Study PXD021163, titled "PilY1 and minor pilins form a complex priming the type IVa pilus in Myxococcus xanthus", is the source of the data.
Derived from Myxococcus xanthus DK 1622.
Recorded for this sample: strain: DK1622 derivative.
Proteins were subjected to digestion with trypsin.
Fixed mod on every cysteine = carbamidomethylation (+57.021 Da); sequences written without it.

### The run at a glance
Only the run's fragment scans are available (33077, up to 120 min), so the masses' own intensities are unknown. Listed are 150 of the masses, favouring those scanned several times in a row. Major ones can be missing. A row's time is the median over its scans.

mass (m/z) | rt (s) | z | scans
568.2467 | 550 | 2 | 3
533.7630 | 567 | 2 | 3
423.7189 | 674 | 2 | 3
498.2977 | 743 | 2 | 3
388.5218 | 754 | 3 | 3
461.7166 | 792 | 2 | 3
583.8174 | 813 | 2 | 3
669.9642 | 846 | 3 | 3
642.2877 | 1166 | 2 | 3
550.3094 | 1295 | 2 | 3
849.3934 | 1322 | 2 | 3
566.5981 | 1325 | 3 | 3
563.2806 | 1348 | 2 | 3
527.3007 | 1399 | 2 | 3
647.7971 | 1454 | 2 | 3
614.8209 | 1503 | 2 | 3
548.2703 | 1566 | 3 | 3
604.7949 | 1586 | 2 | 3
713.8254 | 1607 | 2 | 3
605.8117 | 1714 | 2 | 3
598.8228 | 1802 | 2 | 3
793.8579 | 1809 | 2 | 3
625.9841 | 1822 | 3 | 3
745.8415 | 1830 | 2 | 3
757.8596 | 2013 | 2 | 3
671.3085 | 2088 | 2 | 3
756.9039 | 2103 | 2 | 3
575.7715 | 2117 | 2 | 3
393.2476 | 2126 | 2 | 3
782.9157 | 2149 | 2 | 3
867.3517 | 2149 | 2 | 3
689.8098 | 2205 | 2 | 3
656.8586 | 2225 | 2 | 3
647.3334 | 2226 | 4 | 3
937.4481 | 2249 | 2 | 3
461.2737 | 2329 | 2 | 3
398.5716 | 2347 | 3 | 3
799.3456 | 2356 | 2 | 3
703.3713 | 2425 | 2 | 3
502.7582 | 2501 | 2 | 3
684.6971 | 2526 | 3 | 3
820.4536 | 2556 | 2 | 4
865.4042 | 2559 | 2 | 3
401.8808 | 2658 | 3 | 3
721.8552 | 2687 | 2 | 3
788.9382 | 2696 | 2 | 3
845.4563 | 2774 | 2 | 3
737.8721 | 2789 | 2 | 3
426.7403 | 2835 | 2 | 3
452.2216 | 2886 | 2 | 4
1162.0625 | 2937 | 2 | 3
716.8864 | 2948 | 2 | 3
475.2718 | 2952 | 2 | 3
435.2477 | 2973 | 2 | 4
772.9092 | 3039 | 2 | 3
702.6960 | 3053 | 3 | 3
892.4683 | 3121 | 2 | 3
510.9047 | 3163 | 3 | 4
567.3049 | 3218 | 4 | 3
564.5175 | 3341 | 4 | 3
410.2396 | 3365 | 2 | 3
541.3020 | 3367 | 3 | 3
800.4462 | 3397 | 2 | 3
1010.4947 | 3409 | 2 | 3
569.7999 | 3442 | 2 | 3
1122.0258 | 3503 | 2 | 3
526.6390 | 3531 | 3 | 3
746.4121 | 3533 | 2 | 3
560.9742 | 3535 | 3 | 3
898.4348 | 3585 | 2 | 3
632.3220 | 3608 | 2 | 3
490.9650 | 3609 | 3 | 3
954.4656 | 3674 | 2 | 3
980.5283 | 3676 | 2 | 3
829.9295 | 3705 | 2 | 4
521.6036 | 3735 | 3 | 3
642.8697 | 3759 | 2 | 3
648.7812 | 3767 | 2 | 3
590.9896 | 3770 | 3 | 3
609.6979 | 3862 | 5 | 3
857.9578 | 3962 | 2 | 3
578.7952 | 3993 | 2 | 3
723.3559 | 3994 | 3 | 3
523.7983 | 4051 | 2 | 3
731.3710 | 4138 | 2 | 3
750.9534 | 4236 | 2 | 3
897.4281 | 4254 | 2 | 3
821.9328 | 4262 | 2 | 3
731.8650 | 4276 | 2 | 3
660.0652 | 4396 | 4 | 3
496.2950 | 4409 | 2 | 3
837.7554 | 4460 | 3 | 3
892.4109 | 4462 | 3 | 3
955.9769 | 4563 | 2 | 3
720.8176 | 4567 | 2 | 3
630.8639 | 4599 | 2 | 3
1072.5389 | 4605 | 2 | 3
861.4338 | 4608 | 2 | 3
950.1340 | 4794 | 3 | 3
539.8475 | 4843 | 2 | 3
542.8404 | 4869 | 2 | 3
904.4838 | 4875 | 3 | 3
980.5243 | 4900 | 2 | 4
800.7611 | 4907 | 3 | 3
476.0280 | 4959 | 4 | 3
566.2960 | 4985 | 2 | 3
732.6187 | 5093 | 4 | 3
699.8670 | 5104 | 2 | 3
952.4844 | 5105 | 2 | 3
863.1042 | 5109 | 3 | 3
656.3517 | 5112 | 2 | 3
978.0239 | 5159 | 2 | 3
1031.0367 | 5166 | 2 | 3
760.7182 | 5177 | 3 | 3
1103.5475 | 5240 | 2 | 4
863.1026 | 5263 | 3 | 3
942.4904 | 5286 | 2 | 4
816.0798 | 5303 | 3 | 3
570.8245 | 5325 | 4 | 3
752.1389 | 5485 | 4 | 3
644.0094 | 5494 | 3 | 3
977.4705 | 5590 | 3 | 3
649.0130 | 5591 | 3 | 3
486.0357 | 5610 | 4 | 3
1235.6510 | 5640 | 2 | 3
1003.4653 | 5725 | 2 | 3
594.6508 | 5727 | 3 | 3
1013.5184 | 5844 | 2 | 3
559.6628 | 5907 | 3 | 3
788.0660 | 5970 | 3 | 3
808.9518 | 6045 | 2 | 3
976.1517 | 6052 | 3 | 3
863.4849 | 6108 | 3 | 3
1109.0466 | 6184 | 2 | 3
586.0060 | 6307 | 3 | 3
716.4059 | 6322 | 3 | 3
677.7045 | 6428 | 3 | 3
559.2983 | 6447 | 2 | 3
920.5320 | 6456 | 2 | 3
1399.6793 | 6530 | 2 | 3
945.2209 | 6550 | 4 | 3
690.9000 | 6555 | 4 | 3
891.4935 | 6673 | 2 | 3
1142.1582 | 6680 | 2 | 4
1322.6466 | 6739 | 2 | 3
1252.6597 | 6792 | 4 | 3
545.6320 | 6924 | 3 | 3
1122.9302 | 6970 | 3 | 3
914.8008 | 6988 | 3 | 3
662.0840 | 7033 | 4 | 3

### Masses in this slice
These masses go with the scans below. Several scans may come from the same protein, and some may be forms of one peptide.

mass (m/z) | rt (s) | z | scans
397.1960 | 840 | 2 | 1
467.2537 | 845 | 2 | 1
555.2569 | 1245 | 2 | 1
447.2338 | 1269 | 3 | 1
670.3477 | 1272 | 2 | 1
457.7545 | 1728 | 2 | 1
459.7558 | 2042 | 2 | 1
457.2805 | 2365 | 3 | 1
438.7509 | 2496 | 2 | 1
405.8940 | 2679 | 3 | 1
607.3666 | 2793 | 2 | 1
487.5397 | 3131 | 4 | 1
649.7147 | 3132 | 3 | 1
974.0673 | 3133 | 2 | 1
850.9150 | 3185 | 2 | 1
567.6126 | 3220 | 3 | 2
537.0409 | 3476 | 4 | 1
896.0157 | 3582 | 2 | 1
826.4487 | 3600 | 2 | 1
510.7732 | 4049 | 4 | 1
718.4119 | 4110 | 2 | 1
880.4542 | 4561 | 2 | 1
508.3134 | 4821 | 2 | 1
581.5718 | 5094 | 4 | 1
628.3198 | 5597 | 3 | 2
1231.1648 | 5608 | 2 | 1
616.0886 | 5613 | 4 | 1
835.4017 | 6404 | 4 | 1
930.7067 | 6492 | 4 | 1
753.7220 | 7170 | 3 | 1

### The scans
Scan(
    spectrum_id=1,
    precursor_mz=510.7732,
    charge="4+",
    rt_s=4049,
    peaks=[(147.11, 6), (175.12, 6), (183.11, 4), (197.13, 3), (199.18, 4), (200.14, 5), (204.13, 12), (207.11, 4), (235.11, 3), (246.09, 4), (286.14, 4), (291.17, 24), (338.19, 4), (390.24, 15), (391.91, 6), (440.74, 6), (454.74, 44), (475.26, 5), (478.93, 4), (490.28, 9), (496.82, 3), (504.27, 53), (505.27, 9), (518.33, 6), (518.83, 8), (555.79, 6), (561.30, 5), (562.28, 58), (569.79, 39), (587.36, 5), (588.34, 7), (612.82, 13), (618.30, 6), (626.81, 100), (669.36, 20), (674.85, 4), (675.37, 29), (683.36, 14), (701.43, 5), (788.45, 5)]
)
Assignment: RPRPNASEVMNLIGDVSGK (99%)
Protein: Ribose-phosphate pyrophosphokinase (prs, Q1D294)
Fragment annotation:
y1 147.11
y2 204.13
internal-MN 246.09
internal-IGD 286.14
y3 291.17
y7++ 338.19
y4 390.24
b8++ 454.74
b9++ 504.27
y6 562.28
b10++ 569.79
b11-NH3++ 618.30
b11++ 626.81
y13++ 674.85
y7 675.37
b12++ 683.36
y8 788.45

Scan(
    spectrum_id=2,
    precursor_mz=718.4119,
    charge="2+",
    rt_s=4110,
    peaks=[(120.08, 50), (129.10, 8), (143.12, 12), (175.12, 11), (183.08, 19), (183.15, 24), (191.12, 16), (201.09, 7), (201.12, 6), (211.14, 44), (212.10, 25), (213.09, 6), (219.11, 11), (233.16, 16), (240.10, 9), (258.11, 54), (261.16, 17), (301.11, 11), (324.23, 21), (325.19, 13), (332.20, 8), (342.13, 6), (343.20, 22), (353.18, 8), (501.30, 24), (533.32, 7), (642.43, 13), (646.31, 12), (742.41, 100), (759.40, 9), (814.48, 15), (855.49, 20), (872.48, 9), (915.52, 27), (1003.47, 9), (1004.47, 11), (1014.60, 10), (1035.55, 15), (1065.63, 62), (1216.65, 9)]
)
Assignment: EAGLPLLPGSPGTVK (90%)
Protein: Biotin carboxylase (accC, Q1D0B9)
Fragment annotation:
y1-H2O 129.10
b2-H2O 183.08
b2 201.09
b3-H2O 240.10
b3 258.11
internal-LPL 324.23
b4-H2O 353.18
y5 501.30
y11++ 533.32
y8 742.41
y9 855.49
y11 1065.63

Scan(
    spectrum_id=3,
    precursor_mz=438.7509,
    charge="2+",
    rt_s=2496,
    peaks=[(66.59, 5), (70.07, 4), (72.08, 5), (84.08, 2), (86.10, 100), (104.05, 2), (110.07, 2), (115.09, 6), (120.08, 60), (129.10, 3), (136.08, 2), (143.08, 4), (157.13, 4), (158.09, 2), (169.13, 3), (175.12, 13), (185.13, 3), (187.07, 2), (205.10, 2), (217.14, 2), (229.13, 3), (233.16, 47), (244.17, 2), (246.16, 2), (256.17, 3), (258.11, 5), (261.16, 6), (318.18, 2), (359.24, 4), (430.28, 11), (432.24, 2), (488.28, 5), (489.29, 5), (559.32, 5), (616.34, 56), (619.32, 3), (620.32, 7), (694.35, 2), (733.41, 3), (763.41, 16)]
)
Assignment: LFGEAIAR (99%)
Protein: Ribose-phosphate pyrophosphokinase (prs, Q1D294)
Fragment annotation:
imm L/I 86.10
imm F 120.08
internal-AI-CO 157.13
y1-NH3 158.09
y1 175.12
internal-AI 185.13
internal-GE 187.07
internal-FG 205.10
y2-NH3 229.13
a2 233.16
y2 246.16
internal-AIA 256.17
internal-GEA 258.11
b2 261.16
b3 318.18
y3 359.24
y4 430.28
y5 559.32
y6 616.34
y7 763.41

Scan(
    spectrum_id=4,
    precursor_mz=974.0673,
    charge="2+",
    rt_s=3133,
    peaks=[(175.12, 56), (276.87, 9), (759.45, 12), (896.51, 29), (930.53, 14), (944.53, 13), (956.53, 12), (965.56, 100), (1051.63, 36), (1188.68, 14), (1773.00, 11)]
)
Assignment: RVVAYAVHPILSGPAIQR (60%)
Protein: Ribose-phosphate pyrophosphokinase (prs, Q1D294), if the peptide is right
Fragment annotation:
y1 175.12
b7 759.45
b8 896.51
precursor-NH3++ 965.56
y10 1051.63
y11 1188.68
b17 1773.00

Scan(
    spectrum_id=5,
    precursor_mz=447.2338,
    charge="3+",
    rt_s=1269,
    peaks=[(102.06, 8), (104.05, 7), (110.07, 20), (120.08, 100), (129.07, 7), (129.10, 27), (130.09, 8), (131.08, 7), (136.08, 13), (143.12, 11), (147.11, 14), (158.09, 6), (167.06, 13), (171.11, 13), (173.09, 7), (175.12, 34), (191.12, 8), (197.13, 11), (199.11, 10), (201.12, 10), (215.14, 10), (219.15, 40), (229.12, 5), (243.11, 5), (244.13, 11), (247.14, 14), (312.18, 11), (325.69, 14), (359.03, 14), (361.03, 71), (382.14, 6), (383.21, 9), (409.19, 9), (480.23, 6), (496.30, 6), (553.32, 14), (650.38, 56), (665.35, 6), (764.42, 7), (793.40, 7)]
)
Assignment: VFAGNSNPGLAHR (99%)
Protein: Ribose-phosphate pyrophosphokinase (prs, Q1D294)
Fragment annotation:
imm H 110.07
imm F 120.08
internal-AG 129.07
internal-GL-CO 143.12
y1-NH3 158.09
internal-GL 171.11
y1 175.12
a2 219.15
internal-AGN 243.11
b2 247.14
y2 312.18
y6++ 325.69
y3 383.21
y4 496.30
y5 553.32
y6 650.38
y7 764.42

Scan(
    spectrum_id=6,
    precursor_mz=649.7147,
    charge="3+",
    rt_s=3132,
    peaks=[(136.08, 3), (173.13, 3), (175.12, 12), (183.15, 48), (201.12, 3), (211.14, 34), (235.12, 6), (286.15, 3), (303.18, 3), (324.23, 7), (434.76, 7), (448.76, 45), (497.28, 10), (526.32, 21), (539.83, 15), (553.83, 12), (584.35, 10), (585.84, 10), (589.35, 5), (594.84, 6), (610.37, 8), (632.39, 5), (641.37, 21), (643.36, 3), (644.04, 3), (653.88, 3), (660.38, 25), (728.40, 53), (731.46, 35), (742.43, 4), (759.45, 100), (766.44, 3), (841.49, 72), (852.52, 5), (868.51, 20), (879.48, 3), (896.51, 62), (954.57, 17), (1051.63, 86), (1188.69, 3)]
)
Assignment: RVVAYAVHPILSGPAIQR (99%)
Protein: Ribose-phosphate pyrophosphokinase (prs, Q1D294)
Fragment annotation:
imm Y 136.08
internal-LS-CO 173.13
y1 175.12
internal-PI-CO 183.15
internal-LS 201.12
internal-PI 211.14
internal-HP 235.12
y2-NH3 286.15
y2 303.18
internal-PIL 324.23
b8++ 448.76
b9++ 497.28
y10++ 526.32
b10++ 553.83
y5 584.35
y11-H2O++ 585.84
b5 589.35
y11++ 594.84
b11++ 610.37
y6 641.37
b6-NH3 643.36
precursor-NH3+++ 644.04
b12++ 653.88
b6 660.38
y7 728.40
a7 731.46
b7-NH3 742.43
b7 759.45
b15++ 766.44
y8 841.49
a8 868.51
b8-NH3 879.48
b8 896.51
y9 954.57
y10 1051.63
y11 1188.69

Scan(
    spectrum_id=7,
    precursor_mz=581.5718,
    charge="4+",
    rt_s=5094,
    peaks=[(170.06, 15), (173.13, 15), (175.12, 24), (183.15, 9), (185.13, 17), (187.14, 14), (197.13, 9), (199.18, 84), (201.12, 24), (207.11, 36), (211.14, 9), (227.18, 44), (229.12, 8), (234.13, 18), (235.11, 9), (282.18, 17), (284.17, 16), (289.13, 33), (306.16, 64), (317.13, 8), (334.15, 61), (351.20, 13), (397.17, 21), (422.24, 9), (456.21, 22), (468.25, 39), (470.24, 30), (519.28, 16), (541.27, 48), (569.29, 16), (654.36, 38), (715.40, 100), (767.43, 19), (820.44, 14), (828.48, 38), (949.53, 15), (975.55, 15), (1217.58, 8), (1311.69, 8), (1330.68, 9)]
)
Assignment: LLAYTSILHADTSGLLLAGEHK (90%)
Protein: NmrA family protein (MXAN_5100, Q1D269)
Fragment annotation:
a2 199.18
y3++ 207.11
b2 227.18
y2 284.17
y4 470.24
y5 541.27
y6 654.36
y7 767.43
y13 1311.69

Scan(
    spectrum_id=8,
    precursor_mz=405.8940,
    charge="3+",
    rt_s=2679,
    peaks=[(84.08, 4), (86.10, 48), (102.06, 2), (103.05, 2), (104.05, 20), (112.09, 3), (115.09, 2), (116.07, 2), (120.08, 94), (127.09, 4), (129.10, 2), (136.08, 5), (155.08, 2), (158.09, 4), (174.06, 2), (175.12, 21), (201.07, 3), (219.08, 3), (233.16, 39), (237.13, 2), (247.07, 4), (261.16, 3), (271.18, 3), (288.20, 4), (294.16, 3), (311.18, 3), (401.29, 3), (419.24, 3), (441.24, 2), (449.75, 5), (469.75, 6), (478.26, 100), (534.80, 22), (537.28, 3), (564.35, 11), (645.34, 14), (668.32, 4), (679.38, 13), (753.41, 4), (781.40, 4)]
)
Assignment: FIGPRPEMLR (99%)
Protein: Biotin carboxylase (accC, Q1D0B9)
Fragment annotation:
imm L/I 86.10
imm E 102.06
imm M 104.05
imm R-NH3 112.09
imm F 120.08
internal-GP-CO 127.09
internal-GP 155.08
y1-NH3 158.09
y1 175.12
a2 233.16
b2 261.16
y2-NH3 271.18
y2 288.20
internal-GPR 311.18
y3 419.24
y7-NH3++ 441.24
y7++ 449.75
y8-NH3++ 469.75
y8++ 478.26
y9++ 534.80
y5 645.34

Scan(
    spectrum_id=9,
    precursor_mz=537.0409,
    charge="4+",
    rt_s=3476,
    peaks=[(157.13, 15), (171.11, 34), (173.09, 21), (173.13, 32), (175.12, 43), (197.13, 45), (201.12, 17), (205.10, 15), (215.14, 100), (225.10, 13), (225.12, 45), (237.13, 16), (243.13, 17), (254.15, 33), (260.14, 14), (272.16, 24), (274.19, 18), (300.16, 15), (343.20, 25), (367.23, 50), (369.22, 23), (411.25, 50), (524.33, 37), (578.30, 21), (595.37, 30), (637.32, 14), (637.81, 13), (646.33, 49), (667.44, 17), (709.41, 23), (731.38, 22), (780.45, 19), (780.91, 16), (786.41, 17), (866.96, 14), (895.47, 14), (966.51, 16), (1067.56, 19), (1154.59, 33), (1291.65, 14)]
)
Assignment: ELGIATVAVHSTADANALHVR (99%)
Protein: Biotin carboxylase (accC, Q1D0B9)
Fragment annotation:
internal-LG 171.11
internal-AT 173.09
internal-TV-CO 173.13
y1 175.12
internal-TV 201.12
a2 215.14
internal-HS 225.10
b2-H2O 225.12
internal-VH 237.13
b2 243.13
a3 272.16
y2 274.19
b3 300.16
internal-GIAT 343.20
y3 411.25
y4 524.33
y17+++ 578.30
y5 595.37
y12-H2O++ 637.32
y12-NH3++ 637.81
y12++ 646.33
y6 709.41
y14++ 731.38
y7 780.45
y15++ 780.91
y17++ 866.96
y8 895.47
y9 966.51
y10 1067.56
y11 1154.59
y12 1291.65

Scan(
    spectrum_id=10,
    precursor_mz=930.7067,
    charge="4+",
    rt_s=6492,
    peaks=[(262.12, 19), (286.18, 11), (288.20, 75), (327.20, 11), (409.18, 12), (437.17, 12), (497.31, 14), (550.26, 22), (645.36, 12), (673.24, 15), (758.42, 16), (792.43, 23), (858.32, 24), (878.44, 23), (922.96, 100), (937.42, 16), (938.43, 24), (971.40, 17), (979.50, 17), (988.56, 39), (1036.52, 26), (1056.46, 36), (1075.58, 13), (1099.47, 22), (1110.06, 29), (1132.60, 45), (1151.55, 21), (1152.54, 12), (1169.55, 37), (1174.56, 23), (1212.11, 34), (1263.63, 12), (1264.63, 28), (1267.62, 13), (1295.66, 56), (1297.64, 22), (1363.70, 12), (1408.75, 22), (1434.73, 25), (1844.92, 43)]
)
Assignment: VVSMDMHAGQIQGFFNIPSDHLYGSPVFLEDLR (99%)
Protein: Ribose-phosphate pyrophosphokinase (prs, Q1D294)
Fragment annotation:
internal-FN 262.12
b3 286.18
y2 288.20
internal-PSDHL 550.26
y5 645.36
y6 792.43
y16++ 922.96
y17++ 979.50
y18++ 1036.52
b10 1056.46
y9 1075.58
y19++ 1110.06
y10 1132.60
b11 1169.55
y31+++ 1174.56
y21++ 1212.11
y22-NH3++ 1267.62
y11 1295.66
y12 1408.75
y16 1844.92

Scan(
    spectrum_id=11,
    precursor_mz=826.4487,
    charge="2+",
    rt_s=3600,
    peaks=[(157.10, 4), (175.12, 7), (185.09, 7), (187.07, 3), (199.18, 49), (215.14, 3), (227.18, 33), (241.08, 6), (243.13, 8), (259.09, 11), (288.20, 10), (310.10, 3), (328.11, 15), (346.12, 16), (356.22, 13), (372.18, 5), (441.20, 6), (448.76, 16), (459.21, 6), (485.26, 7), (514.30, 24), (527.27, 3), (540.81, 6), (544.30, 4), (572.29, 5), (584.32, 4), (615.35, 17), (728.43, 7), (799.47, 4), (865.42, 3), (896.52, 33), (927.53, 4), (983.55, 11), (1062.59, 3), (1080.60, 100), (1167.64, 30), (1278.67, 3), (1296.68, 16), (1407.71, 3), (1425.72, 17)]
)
Assignment: LIEESPSPALTPELR (99%)
Protein: Biotin carboxylase (accC, Q1D0B9)
Fragment annotation:
internal-SP-CO 157.10
y1 175.12
internal-SP 185.09
a2 199.18
internal-LT 215.14
b2 227.18
internal-EE-H2O 241.08
internal-IE 243.13
internal-EE 259.09
y2 288.20
internal-EES-H2O 328.11
internal-EES 346.12
b3 356.22
internal-IEE 372.18
y8++ 448.76
internal-IEES 459.21
b4 485.26
y4 514.30
y10++ 540.81
a5 544.30
b5 572.29
y11++ 584.32
y5 615.35
y6 728.43
y7 799.47
y8 896.52
y9 983.55
y10-H2O 1062.59
y10 1080.60
y11 1167.64
y12-H2O 1278.67
y12 1296.68
y13-H2O 1407.71
y13 1425.72

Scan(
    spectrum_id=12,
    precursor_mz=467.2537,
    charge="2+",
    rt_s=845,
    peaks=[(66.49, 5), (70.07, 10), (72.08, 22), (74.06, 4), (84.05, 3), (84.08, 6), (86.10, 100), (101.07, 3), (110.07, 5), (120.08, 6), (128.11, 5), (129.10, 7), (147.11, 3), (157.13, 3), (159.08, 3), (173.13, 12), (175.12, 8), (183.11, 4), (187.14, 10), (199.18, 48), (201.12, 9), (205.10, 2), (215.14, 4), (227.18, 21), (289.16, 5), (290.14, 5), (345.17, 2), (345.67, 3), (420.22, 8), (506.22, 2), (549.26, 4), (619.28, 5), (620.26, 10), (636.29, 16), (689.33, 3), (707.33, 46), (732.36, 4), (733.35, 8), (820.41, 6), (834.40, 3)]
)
Assignment: LLASETGSR (99%)
Protein: Biotin carboxylase (accC, Q1D0B9)
Fragment annotation:
imm T 74.06
imm E-H2O 84.05
imm L/I 86.10
internal-AS 159.08
y1 175.12
a2 199.18
b2 227.18
y7-H2O++ 345.17
y4 420.22
y5 549.26
y6 636.29
y7-H2O 689.33
y7 707.33
y8 820.41

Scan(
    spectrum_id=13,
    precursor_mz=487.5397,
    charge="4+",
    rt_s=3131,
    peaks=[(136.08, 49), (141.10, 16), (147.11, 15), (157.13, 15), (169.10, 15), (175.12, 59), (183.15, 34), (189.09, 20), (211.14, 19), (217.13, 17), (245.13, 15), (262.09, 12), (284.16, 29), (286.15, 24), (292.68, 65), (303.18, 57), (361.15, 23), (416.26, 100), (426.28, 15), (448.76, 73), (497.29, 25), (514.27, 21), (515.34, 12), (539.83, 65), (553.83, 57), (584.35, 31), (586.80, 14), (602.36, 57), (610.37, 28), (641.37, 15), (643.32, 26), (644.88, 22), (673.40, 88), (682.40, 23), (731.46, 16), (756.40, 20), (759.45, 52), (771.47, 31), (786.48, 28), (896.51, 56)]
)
The same neutral mass as scan 6, at another charge and at about the same time. Shared peaks include scan 6's b8++, b9++, b10++, b11++, y1, y2, y5 and y6.
Assignment: RVVAYAVHPILSGPAIQR (99%)
Protein: Ribose-phosphate pyrophosphokinase (prs, Q1D294)
Fragment annotation:
imm Y 136.08
internal-PA-CO 141.10
internal-PA 169.10
y1 175.12
internal-PI-CO 183.15
internal-PI 211.14
y2-NH3 286.15
y5++ 292.68
y2 303.18
y3 416.26
b4 426.28
b8++ 448.76
b9++ 497.29
b10++ 553.83
y5 584.35
b11++ 610.37
y6 641.37
b12-H2O++ 644.88
b13-H2O++ 673.40
b13++ 682.40
a7 731.46
b7 759.45
b8 896.51

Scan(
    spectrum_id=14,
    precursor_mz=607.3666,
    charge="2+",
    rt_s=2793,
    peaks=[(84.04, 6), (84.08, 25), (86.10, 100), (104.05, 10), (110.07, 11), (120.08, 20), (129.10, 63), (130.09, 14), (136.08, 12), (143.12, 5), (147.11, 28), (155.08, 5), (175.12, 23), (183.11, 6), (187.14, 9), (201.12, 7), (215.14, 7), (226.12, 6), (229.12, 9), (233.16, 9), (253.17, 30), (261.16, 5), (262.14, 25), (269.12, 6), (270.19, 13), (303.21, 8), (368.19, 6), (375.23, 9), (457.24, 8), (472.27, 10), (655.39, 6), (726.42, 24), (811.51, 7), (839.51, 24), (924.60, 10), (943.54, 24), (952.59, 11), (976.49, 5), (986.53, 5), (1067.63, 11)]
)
Assignment: RLNTGLAIIDK (99%)
Protein: Ribose-phosphate pyrophosphokinase (prs, Q1D294)
Fragment annotation:
imm K-NH3 84.08
imm L/I 86.10
y1-H2O 129.10
y1-NH3 130.09
y1 147.11
internal-ID-CO 201.12
internal-ID 229.12
b2-NH3 253.17
y2 262.14
b2 270.19
y3 375.23
b6 655.39
b7 726.42
a8 811.51
b8 839.51
a9 924.60
b9 952.59
b10 1067.63

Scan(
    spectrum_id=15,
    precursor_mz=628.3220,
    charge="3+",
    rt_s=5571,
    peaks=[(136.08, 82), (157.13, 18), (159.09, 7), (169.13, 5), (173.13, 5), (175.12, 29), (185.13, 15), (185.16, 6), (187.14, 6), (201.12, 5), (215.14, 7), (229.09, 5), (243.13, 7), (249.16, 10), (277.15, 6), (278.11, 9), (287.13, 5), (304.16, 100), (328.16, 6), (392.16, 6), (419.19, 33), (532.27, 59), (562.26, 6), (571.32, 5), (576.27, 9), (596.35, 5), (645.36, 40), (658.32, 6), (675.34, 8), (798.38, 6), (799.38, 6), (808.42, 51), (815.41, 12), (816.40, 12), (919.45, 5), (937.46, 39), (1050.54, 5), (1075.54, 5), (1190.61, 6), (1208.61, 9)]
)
Assignment: LAYNNVGTIEYLLDER (99%)
Protein: Biotin carboxylase (accC, Q1D0B9)
Fragment annotation:
imm Y 136.08
a2 157.13
y1 175.12
b2 185.13
internal-TI-CO 187.14
internal-TI 215.14
internal-NN 229.09
internal-IE 243.13
internal-YL-CO 249.16
internal-YL 277.15
internal-YN 278.11
y2-NH3 287.13
y2 304.16
internal-NNV 328.16
internal-YNN 392.16
y3 419.19
y4 532.27
b5 576.27
y5 645.36
b6-NH3 658.32
b6 675.34
y6 808.42
b8-H2O 815.41
y7-H2O 919.45
y7 937.46
y8 1050.54
b10 1075.54
y10-H2O 1190.61
y10 1208.61

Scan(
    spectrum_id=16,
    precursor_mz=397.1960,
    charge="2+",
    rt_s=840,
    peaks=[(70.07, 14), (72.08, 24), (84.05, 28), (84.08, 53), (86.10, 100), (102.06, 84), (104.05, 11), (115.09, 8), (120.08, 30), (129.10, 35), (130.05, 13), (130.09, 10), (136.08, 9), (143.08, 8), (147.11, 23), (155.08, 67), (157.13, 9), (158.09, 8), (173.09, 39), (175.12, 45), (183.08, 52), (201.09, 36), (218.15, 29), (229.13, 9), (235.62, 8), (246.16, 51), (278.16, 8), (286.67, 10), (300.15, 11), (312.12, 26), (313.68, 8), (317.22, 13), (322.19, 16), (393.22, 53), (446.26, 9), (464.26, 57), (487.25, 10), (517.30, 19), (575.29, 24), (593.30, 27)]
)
Assignment: EAEAFAR (99%)
Protein: Biotin carboxylase (accC, Q1D0B9)
Fragment annotation:
imm E-H2O 84.05
a1 102.06
imm F 120.08
y1-NH3 158.09
a2 173.09
y1 175.12
b2-H2O 183.08
b2 201.09
y2-NH3 229.13
y2 246.16
b3-H2O 312.12
y3 393.22
y4 464.26
y5-H2O 575.29
y5 593.30
Another precursor seems to contribute: KKDDLAAEVAK/3 at m/z 396.56, with y1 147.11, y2 218.15, y3 317.22, y4 446.26, b4 487.25, y5 517.30

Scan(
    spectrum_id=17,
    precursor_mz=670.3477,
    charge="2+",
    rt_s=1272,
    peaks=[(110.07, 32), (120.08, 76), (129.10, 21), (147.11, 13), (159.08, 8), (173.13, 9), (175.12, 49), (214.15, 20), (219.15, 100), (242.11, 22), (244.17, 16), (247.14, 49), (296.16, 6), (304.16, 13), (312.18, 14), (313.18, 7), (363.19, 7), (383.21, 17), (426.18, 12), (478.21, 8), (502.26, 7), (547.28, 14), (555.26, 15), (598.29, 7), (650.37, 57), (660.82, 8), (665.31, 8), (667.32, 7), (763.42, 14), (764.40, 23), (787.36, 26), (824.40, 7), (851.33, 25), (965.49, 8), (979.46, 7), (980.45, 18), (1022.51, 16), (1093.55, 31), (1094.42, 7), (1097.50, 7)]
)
Same neutral mass as scan 5, in a different charge state and at about the same time. Shared peaks include scan 5's b2, y1, y2, y3 and y6.
Assignment: VFAGNSNPGLAHR (99%)
Protein: Ribose-phosphate pyrophosphokinase (prs, Q1D294)
Fragment annotation:
imm H 110.07
imm F 120.08
y1 175.12
a2 219.15
b2 247.14
y2 312.18
y3 383.21
y11++ 547.28
y6 650.37
y9 965.49
y10 1022.51
y11 1093.55

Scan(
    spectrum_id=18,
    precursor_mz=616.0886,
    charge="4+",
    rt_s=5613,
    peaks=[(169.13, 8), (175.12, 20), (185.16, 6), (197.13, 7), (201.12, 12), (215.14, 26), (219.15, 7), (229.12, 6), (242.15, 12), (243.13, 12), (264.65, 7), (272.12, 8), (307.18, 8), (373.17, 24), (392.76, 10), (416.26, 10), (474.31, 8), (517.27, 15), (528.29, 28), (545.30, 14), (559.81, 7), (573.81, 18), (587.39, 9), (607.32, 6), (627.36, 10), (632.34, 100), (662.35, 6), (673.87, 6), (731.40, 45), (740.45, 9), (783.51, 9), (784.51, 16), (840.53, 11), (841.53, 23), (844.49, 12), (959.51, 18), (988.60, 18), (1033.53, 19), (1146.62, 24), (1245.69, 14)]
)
Assignment: IQVEHPVTELVTGVDLVSEQIR (99%)
Protein: Biotin carboxylase (accC, Q1D0B9)
Fragment annotation:
internal-PV-CO 169.13
y1 175.12
internal-PV 197.13
internal-VT 201.12
internal-VE 229.12
b2 242.15
internal-GVD 272.12
internal-TGVD 373.17
y3 416.26
b9++ 517.27
y4 545.30
b10++ 573.81
b5 607.32
y5 632.34
b12++ 673.87
y6 731.40
y7 844.49
y8 959.51
b9 1033.53
b10 1146.62
b11 1245.69
Another precursor seems to contribute: ELFGPVLSIVR/2 at m/z 615.37, with b2 243.13, y4 474.31, y5 587.39, y7 783.51, y8 840.53

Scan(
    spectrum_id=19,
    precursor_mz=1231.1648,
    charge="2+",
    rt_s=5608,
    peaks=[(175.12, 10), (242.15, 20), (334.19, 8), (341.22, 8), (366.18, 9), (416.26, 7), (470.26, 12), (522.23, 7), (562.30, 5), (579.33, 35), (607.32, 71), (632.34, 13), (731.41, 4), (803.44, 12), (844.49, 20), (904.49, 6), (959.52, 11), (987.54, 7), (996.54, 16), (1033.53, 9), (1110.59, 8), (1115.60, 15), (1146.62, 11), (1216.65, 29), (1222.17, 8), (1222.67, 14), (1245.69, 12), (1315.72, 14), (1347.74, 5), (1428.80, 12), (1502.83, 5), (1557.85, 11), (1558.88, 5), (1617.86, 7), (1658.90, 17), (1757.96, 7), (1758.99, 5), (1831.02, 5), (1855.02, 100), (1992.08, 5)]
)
Same neutral mass as scan 18, in a different charge state and at about the same time. Shared peaks include scan 18's b10, b11, y1, y3, y5, y6, y7 and y8.
Assignment: IQVEHPVTELVTGVDLVSEQIR (99%)
Protein: Biotin carboxylase (accC, Q1D0B9)
Fragment annotation:
y1 175.12
b2 242.15
internal-HPV 334.19
b3 341.22
internal-VEH 366.18
y3 416.26
b4 470.26
a5 579.33
b5 607.32
y5 632.34
y6 731.41
b7 803.44
y7 844.49
b8 904.49
y8 959.52
y18-H2O++ 987.54
y18++ 996.54
b9 1033.53
y20++ 1110.59
y10 1115.60
b10 1146.62
y11 1216.65
precursor-H2O++ 1222.17
precursor-NH3++ 1222.67
b11 1245.69
y12 1315.72
y13 1428.80
b14 1502.83
y14 1557.85
b15 1617.86
y15 1658.90
y16 1757.96
y17 1855.02
y18 1992.08

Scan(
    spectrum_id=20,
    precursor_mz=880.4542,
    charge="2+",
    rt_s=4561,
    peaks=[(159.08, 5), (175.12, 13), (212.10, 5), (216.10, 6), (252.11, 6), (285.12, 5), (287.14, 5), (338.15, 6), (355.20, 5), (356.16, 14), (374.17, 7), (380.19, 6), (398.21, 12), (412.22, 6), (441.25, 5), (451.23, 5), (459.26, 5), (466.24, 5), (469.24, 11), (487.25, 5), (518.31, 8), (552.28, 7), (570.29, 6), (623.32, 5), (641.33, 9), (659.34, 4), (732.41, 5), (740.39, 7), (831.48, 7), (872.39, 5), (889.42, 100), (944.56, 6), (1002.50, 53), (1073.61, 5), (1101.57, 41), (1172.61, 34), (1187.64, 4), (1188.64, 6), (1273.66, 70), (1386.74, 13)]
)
Assignment: ASAGSITAVIPYYGYAR (99%)
Protein: Ribose-phosphate pyrophosphokinase (prs, Q1D294)
Fragment annotation:
b2 159.08
y1 175.12
b3-H2O 212.10
internal-SAG 216.10
b4 287.14
b5-H2O 356.16
b5 374.17
a6 459.26
y4 466.24
b6-H2O 469.24
b6 487.25
b7-H2O 570.29
b8-H2O 641.33
b8 659.34
b9-H2O 740.39
y7-NH3 872.39
y7 889.42
y8 1002.50
y9 1101.57
y10 1172.61
y11 1273.66
y12 1386.74

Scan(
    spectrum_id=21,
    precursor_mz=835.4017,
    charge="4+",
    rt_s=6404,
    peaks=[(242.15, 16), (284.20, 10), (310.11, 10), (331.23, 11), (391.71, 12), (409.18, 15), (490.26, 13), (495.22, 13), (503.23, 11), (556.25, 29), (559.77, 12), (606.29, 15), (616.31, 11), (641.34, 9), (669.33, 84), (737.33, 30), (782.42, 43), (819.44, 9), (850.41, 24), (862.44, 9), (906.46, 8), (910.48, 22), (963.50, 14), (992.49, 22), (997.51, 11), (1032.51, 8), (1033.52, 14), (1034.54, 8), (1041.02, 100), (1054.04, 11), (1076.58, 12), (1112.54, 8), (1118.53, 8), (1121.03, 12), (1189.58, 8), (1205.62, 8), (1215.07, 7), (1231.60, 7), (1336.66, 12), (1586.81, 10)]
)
Assignment: GHDVFILQSTCPPANDHLMELLIMCDALK (90%)
Protein: Ribose-phosphate pyrophosphokinase (prs, Q1D294)
Fragment annotation:
internal-LQ 242.15
b3 310.11
y3 331.23
b7++ 391.71
b4 409.18
b9-H2O++ 490.26
internal-PPAND 495.22
b5 556.25
y5 606.29
a6 641.34
b6 669.33
y6 737.33
b7 782.42
y7 850.41
b8 910.48
y8 963.50
y17++ 992.49
b9 997.51
y18-NH3++ 1032.51
y18++ 1041.02
y9 1076.58
y19++ 1121.03
y10 1205.62
y21++ 1215.07
y11 1336.66
y13 1586.81

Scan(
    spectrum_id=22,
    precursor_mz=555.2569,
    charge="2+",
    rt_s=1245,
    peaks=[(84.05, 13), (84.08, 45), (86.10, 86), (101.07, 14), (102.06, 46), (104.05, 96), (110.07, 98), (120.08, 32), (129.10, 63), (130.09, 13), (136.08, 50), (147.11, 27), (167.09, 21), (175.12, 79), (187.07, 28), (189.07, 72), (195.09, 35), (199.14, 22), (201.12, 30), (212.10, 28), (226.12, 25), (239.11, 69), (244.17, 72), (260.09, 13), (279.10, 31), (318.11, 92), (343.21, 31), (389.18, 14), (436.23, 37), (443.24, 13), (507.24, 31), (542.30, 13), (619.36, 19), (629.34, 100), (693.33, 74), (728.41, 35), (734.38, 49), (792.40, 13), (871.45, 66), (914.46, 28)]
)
Assignment: MGEVSVNAM(+15.99)R (99%)
Protein: Biotin carboxylase (accC, Q1D0B9)
Fragment annotation:
imm E-H2O 84.05
imm E 102.06
imm M 104.05
y1 175.12
b2 189.07
b3 318.11
y4-CH4SO 443.24
y4 507.24
y5-CH4SO 542.30
y6-CH4SO 629.34
y6 693.33
y7-CH4SO 728.41
y7 792.40

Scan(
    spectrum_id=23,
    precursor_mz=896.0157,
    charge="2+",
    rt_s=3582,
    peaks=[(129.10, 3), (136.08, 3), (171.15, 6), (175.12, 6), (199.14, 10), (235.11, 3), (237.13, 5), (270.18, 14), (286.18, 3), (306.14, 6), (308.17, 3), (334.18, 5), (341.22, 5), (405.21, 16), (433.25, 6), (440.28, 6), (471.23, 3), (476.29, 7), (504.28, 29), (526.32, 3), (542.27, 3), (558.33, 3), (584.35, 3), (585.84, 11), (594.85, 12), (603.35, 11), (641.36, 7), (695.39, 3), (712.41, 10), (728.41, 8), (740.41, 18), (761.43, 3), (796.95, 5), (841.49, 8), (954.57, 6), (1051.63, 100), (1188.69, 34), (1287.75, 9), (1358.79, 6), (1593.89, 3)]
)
Relative to scan 6, the neutral mass is about 156.11 Da lighter. The peaks in common include scan 6's y5, y7, y8, y9, y10, y10++, y11 and y11++. Moved by the same mass: scan 6's b5 to 433.25 (b4 here), b6 to 504.28 (b5 here), b7 to 603.35 (b6 here), b8 to 740.41 (b7 here).
Assignment: VVAYAVHPILSGPAIQR (99%)
Protein: Ribose-phosphate pyrophosphokinase (prs, Q1D294)
Fragment annotation:
imm Y 136.08
a2 171.15
y1 175.12
b2 199.14
internal-AY 235.11
internal-VH 237.13
b3 270.18
internal-AYA 306.14
internal-AVH 308.17
internal-VAY 334.18
b4 433.25
internal-YAVH 471.23
a5 476.29
b5 504.28
y10++ 526.32
y5 584.35
y11-H2O++ 585.84
y11++ 594.85
b6 603.35
a7 712.41
y7 728.41
b7 740.41
y14++ 761.43
y15++ 796.95
y8 841.49
y9 954.57
y10 1051.63
y11 1188.69
y12 1287.75
y13 1358.79

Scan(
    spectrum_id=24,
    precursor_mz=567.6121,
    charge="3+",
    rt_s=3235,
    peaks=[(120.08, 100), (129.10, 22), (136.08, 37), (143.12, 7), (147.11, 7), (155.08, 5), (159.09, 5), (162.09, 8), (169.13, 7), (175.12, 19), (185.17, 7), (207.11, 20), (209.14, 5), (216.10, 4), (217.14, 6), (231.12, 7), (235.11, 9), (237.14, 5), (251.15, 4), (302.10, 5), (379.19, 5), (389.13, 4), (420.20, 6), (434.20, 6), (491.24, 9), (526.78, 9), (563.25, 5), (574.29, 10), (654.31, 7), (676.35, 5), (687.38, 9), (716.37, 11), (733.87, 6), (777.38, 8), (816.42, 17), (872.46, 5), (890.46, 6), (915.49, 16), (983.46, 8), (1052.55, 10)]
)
Assignment: FSDGEIHVEIGENVR (99%)
Protein: Ribose-phosphate pyrophosphokinase (prs, Q1D294)
Fragment annotation:
imm F 120.08
y1 175.12
a2 207.11
internal-HV-CO 209.14
b2 235.11
internal-HV 237.14
internal-IH 251.15
internal-DGE 302.10
internal-SDGE 389.13
b8-H2O++ 434.20
y9++ 526.78
y5 574.29
y12++ 676.35
y6 687.38
y13++ 733.87
y14++ 777.38
y7 816.42
y8 915.49
y9 1052.55
Another precursor seems to contribute: IRFPSDVGLGIKPVSHEGSDR/4 at m/z 567.30, with y5 563.25, b6 716.37, b8 872.46, y9 983.46

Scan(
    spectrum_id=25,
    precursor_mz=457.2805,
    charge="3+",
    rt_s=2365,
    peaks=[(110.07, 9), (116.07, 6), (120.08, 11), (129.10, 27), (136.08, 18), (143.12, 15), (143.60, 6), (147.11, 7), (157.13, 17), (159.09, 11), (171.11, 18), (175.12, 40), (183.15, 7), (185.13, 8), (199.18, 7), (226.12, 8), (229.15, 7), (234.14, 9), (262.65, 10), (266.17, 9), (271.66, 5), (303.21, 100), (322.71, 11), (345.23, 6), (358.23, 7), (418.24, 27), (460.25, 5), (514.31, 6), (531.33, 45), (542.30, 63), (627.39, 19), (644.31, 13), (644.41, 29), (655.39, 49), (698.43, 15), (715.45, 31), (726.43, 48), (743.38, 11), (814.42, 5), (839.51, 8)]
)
Against scan 14, this peptide measures about 156.10 Da heavier. Recurring here: that scan's b6, b7 and b8. Moved by the same mass: scan 14's y1 to 303.21 (y2 here), y2 to 418.24 (y3 here), y3 to 531.33 (y4 here).
Assignment: RLNTGLAIIDKR (99%)
Protein: Ribose-phosphate pyrophosphokinase (prs, Q1D294)
Fragment annotation:
internal-GL-CO 143.12
y2-NH3++ 143.60
internal-LA-CO 157.13
internal-GL 171.11
y1 175.12
internal-LA 185.13
b4-H2O++ 234.14
b5-H2O++ 262.65
y4++ 266.17
b5++ 271.66
y2 303.21
y5++ 322.71
y6++ 358.23
y3 418.24
a5 514.31
y4 531.33
b5 542.30
a6 627.39
y5 644.41
b6 655.39
a7 698.43
y6 715.45
b7 726.43
b8 839.51

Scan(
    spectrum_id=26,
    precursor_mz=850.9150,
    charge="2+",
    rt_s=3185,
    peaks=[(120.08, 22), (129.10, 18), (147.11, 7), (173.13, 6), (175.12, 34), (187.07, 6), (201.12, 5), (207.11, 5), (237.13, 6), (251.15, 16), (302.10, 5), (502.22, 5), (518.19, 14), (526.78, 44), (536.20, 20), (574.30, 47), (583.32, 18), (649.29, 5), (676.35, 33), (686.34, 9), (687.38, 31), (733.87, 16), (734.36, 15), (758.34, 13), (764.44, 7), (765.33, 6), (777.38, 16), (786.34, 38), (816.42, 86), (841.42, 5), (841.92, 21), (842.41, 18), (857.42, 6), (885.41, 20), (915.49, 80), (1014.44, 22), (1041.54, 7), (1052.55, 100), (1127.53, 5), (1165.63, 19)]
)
The same neutral mass as scan 24, at another charge. Shared peaks include that scan's y6, y7, y8, y9, y9++, y12++, y13++ and y14++.
Assignment: FSDGEIHVEIGENVR (99%)
Protein: Ribose-phosphate pyrophosphokinase (prs, Q1D294)
Fragment annotation:
imm F 120.08
y1 175.12
internal-GE 187.07
a2 207.11
internal-HV 237.13
internal-IH 251.15
internal-DGE 302.10
b5-H2O 518.19
y9++ 526.78
b5 536.20
y5 574.30
y10++ 583.32
b6 649.29
y12++ 676.35
y6 687.38
y13++ 733.87
a7 758.34
y14++ 777.38
b7 786.34
y7 816.42
precursor-H2O++ 841.92
precursor-NH3++ 842.41
a8 857.42
b8 885.41
y8 915.49
b9 1014.44
y9 1052.55
b10 1127.53
y10 1165.63

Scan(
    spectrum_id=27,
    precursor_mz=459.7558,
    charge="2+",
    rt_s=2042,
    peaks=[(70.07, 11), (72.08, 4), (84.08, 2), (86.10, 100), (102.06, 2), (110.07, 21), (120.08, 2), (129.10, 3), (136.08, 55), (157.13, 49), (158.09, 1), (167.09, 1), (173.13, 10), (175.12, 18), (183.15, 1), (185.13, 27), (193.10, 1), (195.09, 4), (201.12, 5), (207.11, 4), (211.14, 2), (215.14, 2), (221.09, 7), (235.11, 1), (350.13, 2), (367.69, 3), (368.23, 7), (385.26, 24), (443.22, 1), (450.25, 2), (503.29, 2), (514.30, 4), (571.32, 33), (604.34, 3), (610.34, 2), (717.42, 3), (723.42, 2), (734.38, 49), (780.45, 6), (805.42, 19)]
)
Assignment: LAYGEPLR (99%)
Protein: Biotin carboxylase (accC, Q1D0B9)
Fragment annotation:
imm P 70.07
imm L/I 86.10
imm E 102.06
imm Y 136.08
a2 157.13
y1-NH3 158.09
y1 175.12
internal-PL-CO 183.15
b2 185.13
internal-YG-CO 193.10
internal-AY-CO 207.11
internal-PL 211.14
internal-YG 221.09
internal-AY 235.11
internal-YGE 350.13
y6++ 367.69
y3-NH3 368.23
y3 385.26
y4 514.30
y5 571.32
y6 734.38
y7 805.42

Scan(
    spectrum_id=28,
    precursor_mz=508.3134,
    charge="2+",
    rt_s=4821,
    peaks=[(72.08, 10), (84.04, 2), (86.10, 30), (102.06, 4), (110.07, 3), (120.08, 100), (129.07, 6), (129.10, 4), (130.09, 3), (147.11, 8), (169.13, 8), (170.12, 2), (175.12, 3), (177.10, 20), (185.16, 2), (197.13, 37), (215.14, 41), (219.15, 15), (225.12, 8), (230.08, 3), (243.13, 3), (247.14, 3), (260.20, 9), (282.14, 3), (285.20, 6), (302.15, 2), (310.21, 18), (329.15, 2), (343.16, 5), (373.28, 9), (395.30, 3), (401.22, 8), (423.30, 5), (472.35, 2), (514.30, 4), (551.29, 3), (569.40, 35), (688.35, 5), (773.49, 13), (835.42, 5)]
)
Assignment: EIGFPVILK (99%)
Protein: Biotin carboxylase (accC, Q1D0B9)
Fragment annotation:
imm V 72.08
imm E-H2O 84.04
imm L/I 86.10
a1 102.06
imm F 120.08
y1-H2O 129.10
y1-NH3 130.09
y1 147.11
internal-PV-CO 169.13
internal-PV 197.13
a2 215.14
b2-H2O 225.12
b2 243.13
y2 260.20
b3-H2O 282.14
y5++ 285.20
internal-GFP 302.15
internal-PVI 310.21
y3 373.28
internal-GFPV 401.22
internal-PVIL 423.30
y4 472.35
y5 569.40
y7 773.49

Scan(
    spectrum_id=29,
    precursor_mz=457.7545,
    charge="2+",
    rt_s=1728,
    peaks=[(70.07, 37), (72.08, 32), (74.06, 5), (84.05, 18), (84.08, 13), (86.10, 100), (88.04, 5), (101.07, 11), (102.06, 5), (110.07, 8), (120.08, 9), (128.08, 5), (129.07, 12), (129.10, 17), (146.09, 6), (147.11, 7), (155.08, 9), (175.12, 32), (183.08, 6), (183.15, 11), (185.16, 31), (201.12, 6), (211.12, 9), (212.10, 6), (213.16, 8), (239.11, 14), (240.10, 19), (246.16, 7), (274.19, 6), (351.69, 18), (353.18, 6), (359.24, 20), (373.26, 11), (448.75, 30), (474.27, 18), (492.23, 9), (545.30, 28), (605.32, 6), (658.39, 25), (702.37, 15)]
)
Assignment: QQLADLAR (99%)
Protein: Insulinase family protein (HNV28_19520, A0A7Y4MSC5)
Fragment annotation:
imm Q-NH3 84.05
imm L/I 86.10
imm D 88.04
a1 101.07
y1 175.12
b2-H2O 239.11
b2-NH3 240.10
y2 246.16
b3-NH3 353.18
y3 359.24
precursor-H2O++ 448.75
y4 474.27
y5 545.30
y6 658.39

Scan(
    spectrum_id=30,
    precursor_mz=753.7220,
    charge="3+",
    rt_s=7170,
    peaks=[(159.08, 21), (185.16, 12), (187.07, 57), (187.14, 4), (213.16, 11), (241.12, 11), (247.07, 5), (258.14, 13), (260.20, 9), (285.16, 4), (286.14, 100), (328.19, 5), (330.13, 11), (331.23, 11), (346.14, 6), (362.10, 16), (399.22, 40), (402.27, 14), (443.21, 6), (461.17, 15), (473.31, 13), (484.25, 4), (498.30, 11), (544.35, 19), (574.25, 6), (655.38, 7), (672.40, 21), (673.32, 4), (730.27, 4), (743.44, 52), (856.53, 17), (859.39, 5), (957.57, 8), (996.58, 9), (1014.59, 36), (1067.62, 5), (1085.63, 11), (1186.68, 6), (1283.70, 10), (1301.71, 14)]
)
Assignment: DAVLVDDMVDTAGTLAQAAAALK (99%)
Protein: Ribose-phosphate pyrophosphokinase (prs, Q1D294)
Fragment annotation:
a2 159.08
internal-VL-CO 185.16
b2 187.07
internal-VL 213.16
internal-DM 247.07
a3 258.14
y2 260.20
internal-AAAA 285.16
b3 286.14
internal-LVD 328.19
internal-VDD 330.13
y3 331.23
internal-DMV 346.14
internal-DDM 362.10
b4 399.22
y4 402.27
internal-LVDD 443.21
internal-VDDM 461.17
y5 473.31
y6 544.35
y7-NH3 655.38
y7 672.40
y8 743.44
y9 856.53
b8 859.39
y10 957.57
y11-H2O 996.58
y11 1014.59
y12-H2O 1067.62
y12 1085.63
y13 1186.68
y14-H2O 1283.70
y14 1301.71

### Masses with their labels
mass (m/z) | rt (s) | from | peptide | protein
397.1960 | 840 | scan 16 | EAEAFAR | accC
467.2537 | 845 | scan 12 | LLASETGSR | accC
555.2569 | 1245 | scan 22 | MGEVSVNAM(+15.99)R | accC
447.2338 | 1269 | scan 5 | VFAGNSNPGLAHR | prs
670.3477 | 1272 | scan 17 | VFAGNSNPGLAHR | prs
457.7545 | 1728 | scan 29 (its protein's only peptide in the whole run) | QQLADLAR | Insulinase family protein (A0A7Y4MSC5) (rests on one peptide)
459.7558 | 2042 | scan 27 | LAYGEPLR | accC
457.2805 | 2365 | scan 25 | RLNTGLAIIDKR | prs
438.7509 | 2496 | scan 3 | LFGEAIAR | prs
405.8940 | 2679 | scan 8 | FIGPRPEMLR | accC
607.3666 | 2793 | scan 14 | RLNTGLAIIDK | prs
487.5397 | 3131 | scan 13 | RVVAYAVHPILSGPAIQR | prs
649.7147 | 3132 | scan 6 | RVVAYAVHPILSGPAIQR | prs
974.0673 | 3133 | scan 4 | RVVAYAVHPILSGPAIQR (uncertain) | prs, if the peptide is right
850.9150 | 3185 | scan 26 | FSDGEIHVEIGENVR | prs
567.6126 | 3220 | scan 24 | FSDGEIHVEIGENVR | prs
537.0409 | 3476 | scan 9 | ELGIATVAVHSTADANALHVR | accC
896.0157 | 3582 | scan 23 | VVAYAVHPILSGPAIQR | prs
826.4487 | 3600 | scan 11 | LIEESPSPALTPELR | accC
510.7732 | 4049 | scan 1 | RPRPNASEVMNLIGDVSGK | prs
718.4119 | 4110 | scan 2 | EAGLPLLPGSPGTVK | accC
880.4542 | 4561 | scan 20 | ASAGSITAVIPYYGYAR | prs
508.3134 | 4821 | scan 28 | EIGFPVILK | accC
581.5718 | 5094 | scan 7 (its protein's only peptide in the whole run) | LLAYTSILHADTSGLLLAGEHK | NmrA family protein (Q1D269) (rests on one peptide)
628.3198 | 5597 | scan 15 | LAYNNVGTIEYLLDER | accC
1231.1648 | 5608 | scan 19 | IQVEHPVTELVTGVDLVSEQIR | accC
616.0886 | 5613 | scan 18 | IQVEHPVTELVTGVDLVSEQIR | accC
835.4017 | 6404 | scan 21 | GHDVFILQSTCPPANDHLMELLIMCDALK | prs
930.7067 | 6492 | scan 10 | VVSMDMHAGQIQGFFNIPSDHLYGSPVFLEDLR | prs
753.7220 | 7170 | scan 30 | DAVLVDDMVDTAGTLAQAAAALK | prs

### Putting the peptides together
- Scans 1, 3, 5, 6, 10, 13, 14, 17, 20, 21, 23, 24, 25, 26 and 30: 12 peptides of Ribose-phosphate pyrophosphokinase (prs, Q1D294). These scans cover residues 8-20, 37-80, 82-98, 126-158, 186-239, 245-262 and 297-304 of its 316 residues. Scan 4 may belong here too.
- Scans 2, 8, 9, 11, 12, 15, 16, 18, 19, 22, 27 and 28: 11 peptides of Biotin carboxylase (accC, Q1D0B9). These scans cover residues 23-43, 102-111, 125-139, 143-158, 238-252, 255-264, 266-281, 293-322 and 443-451 of its 461 residues.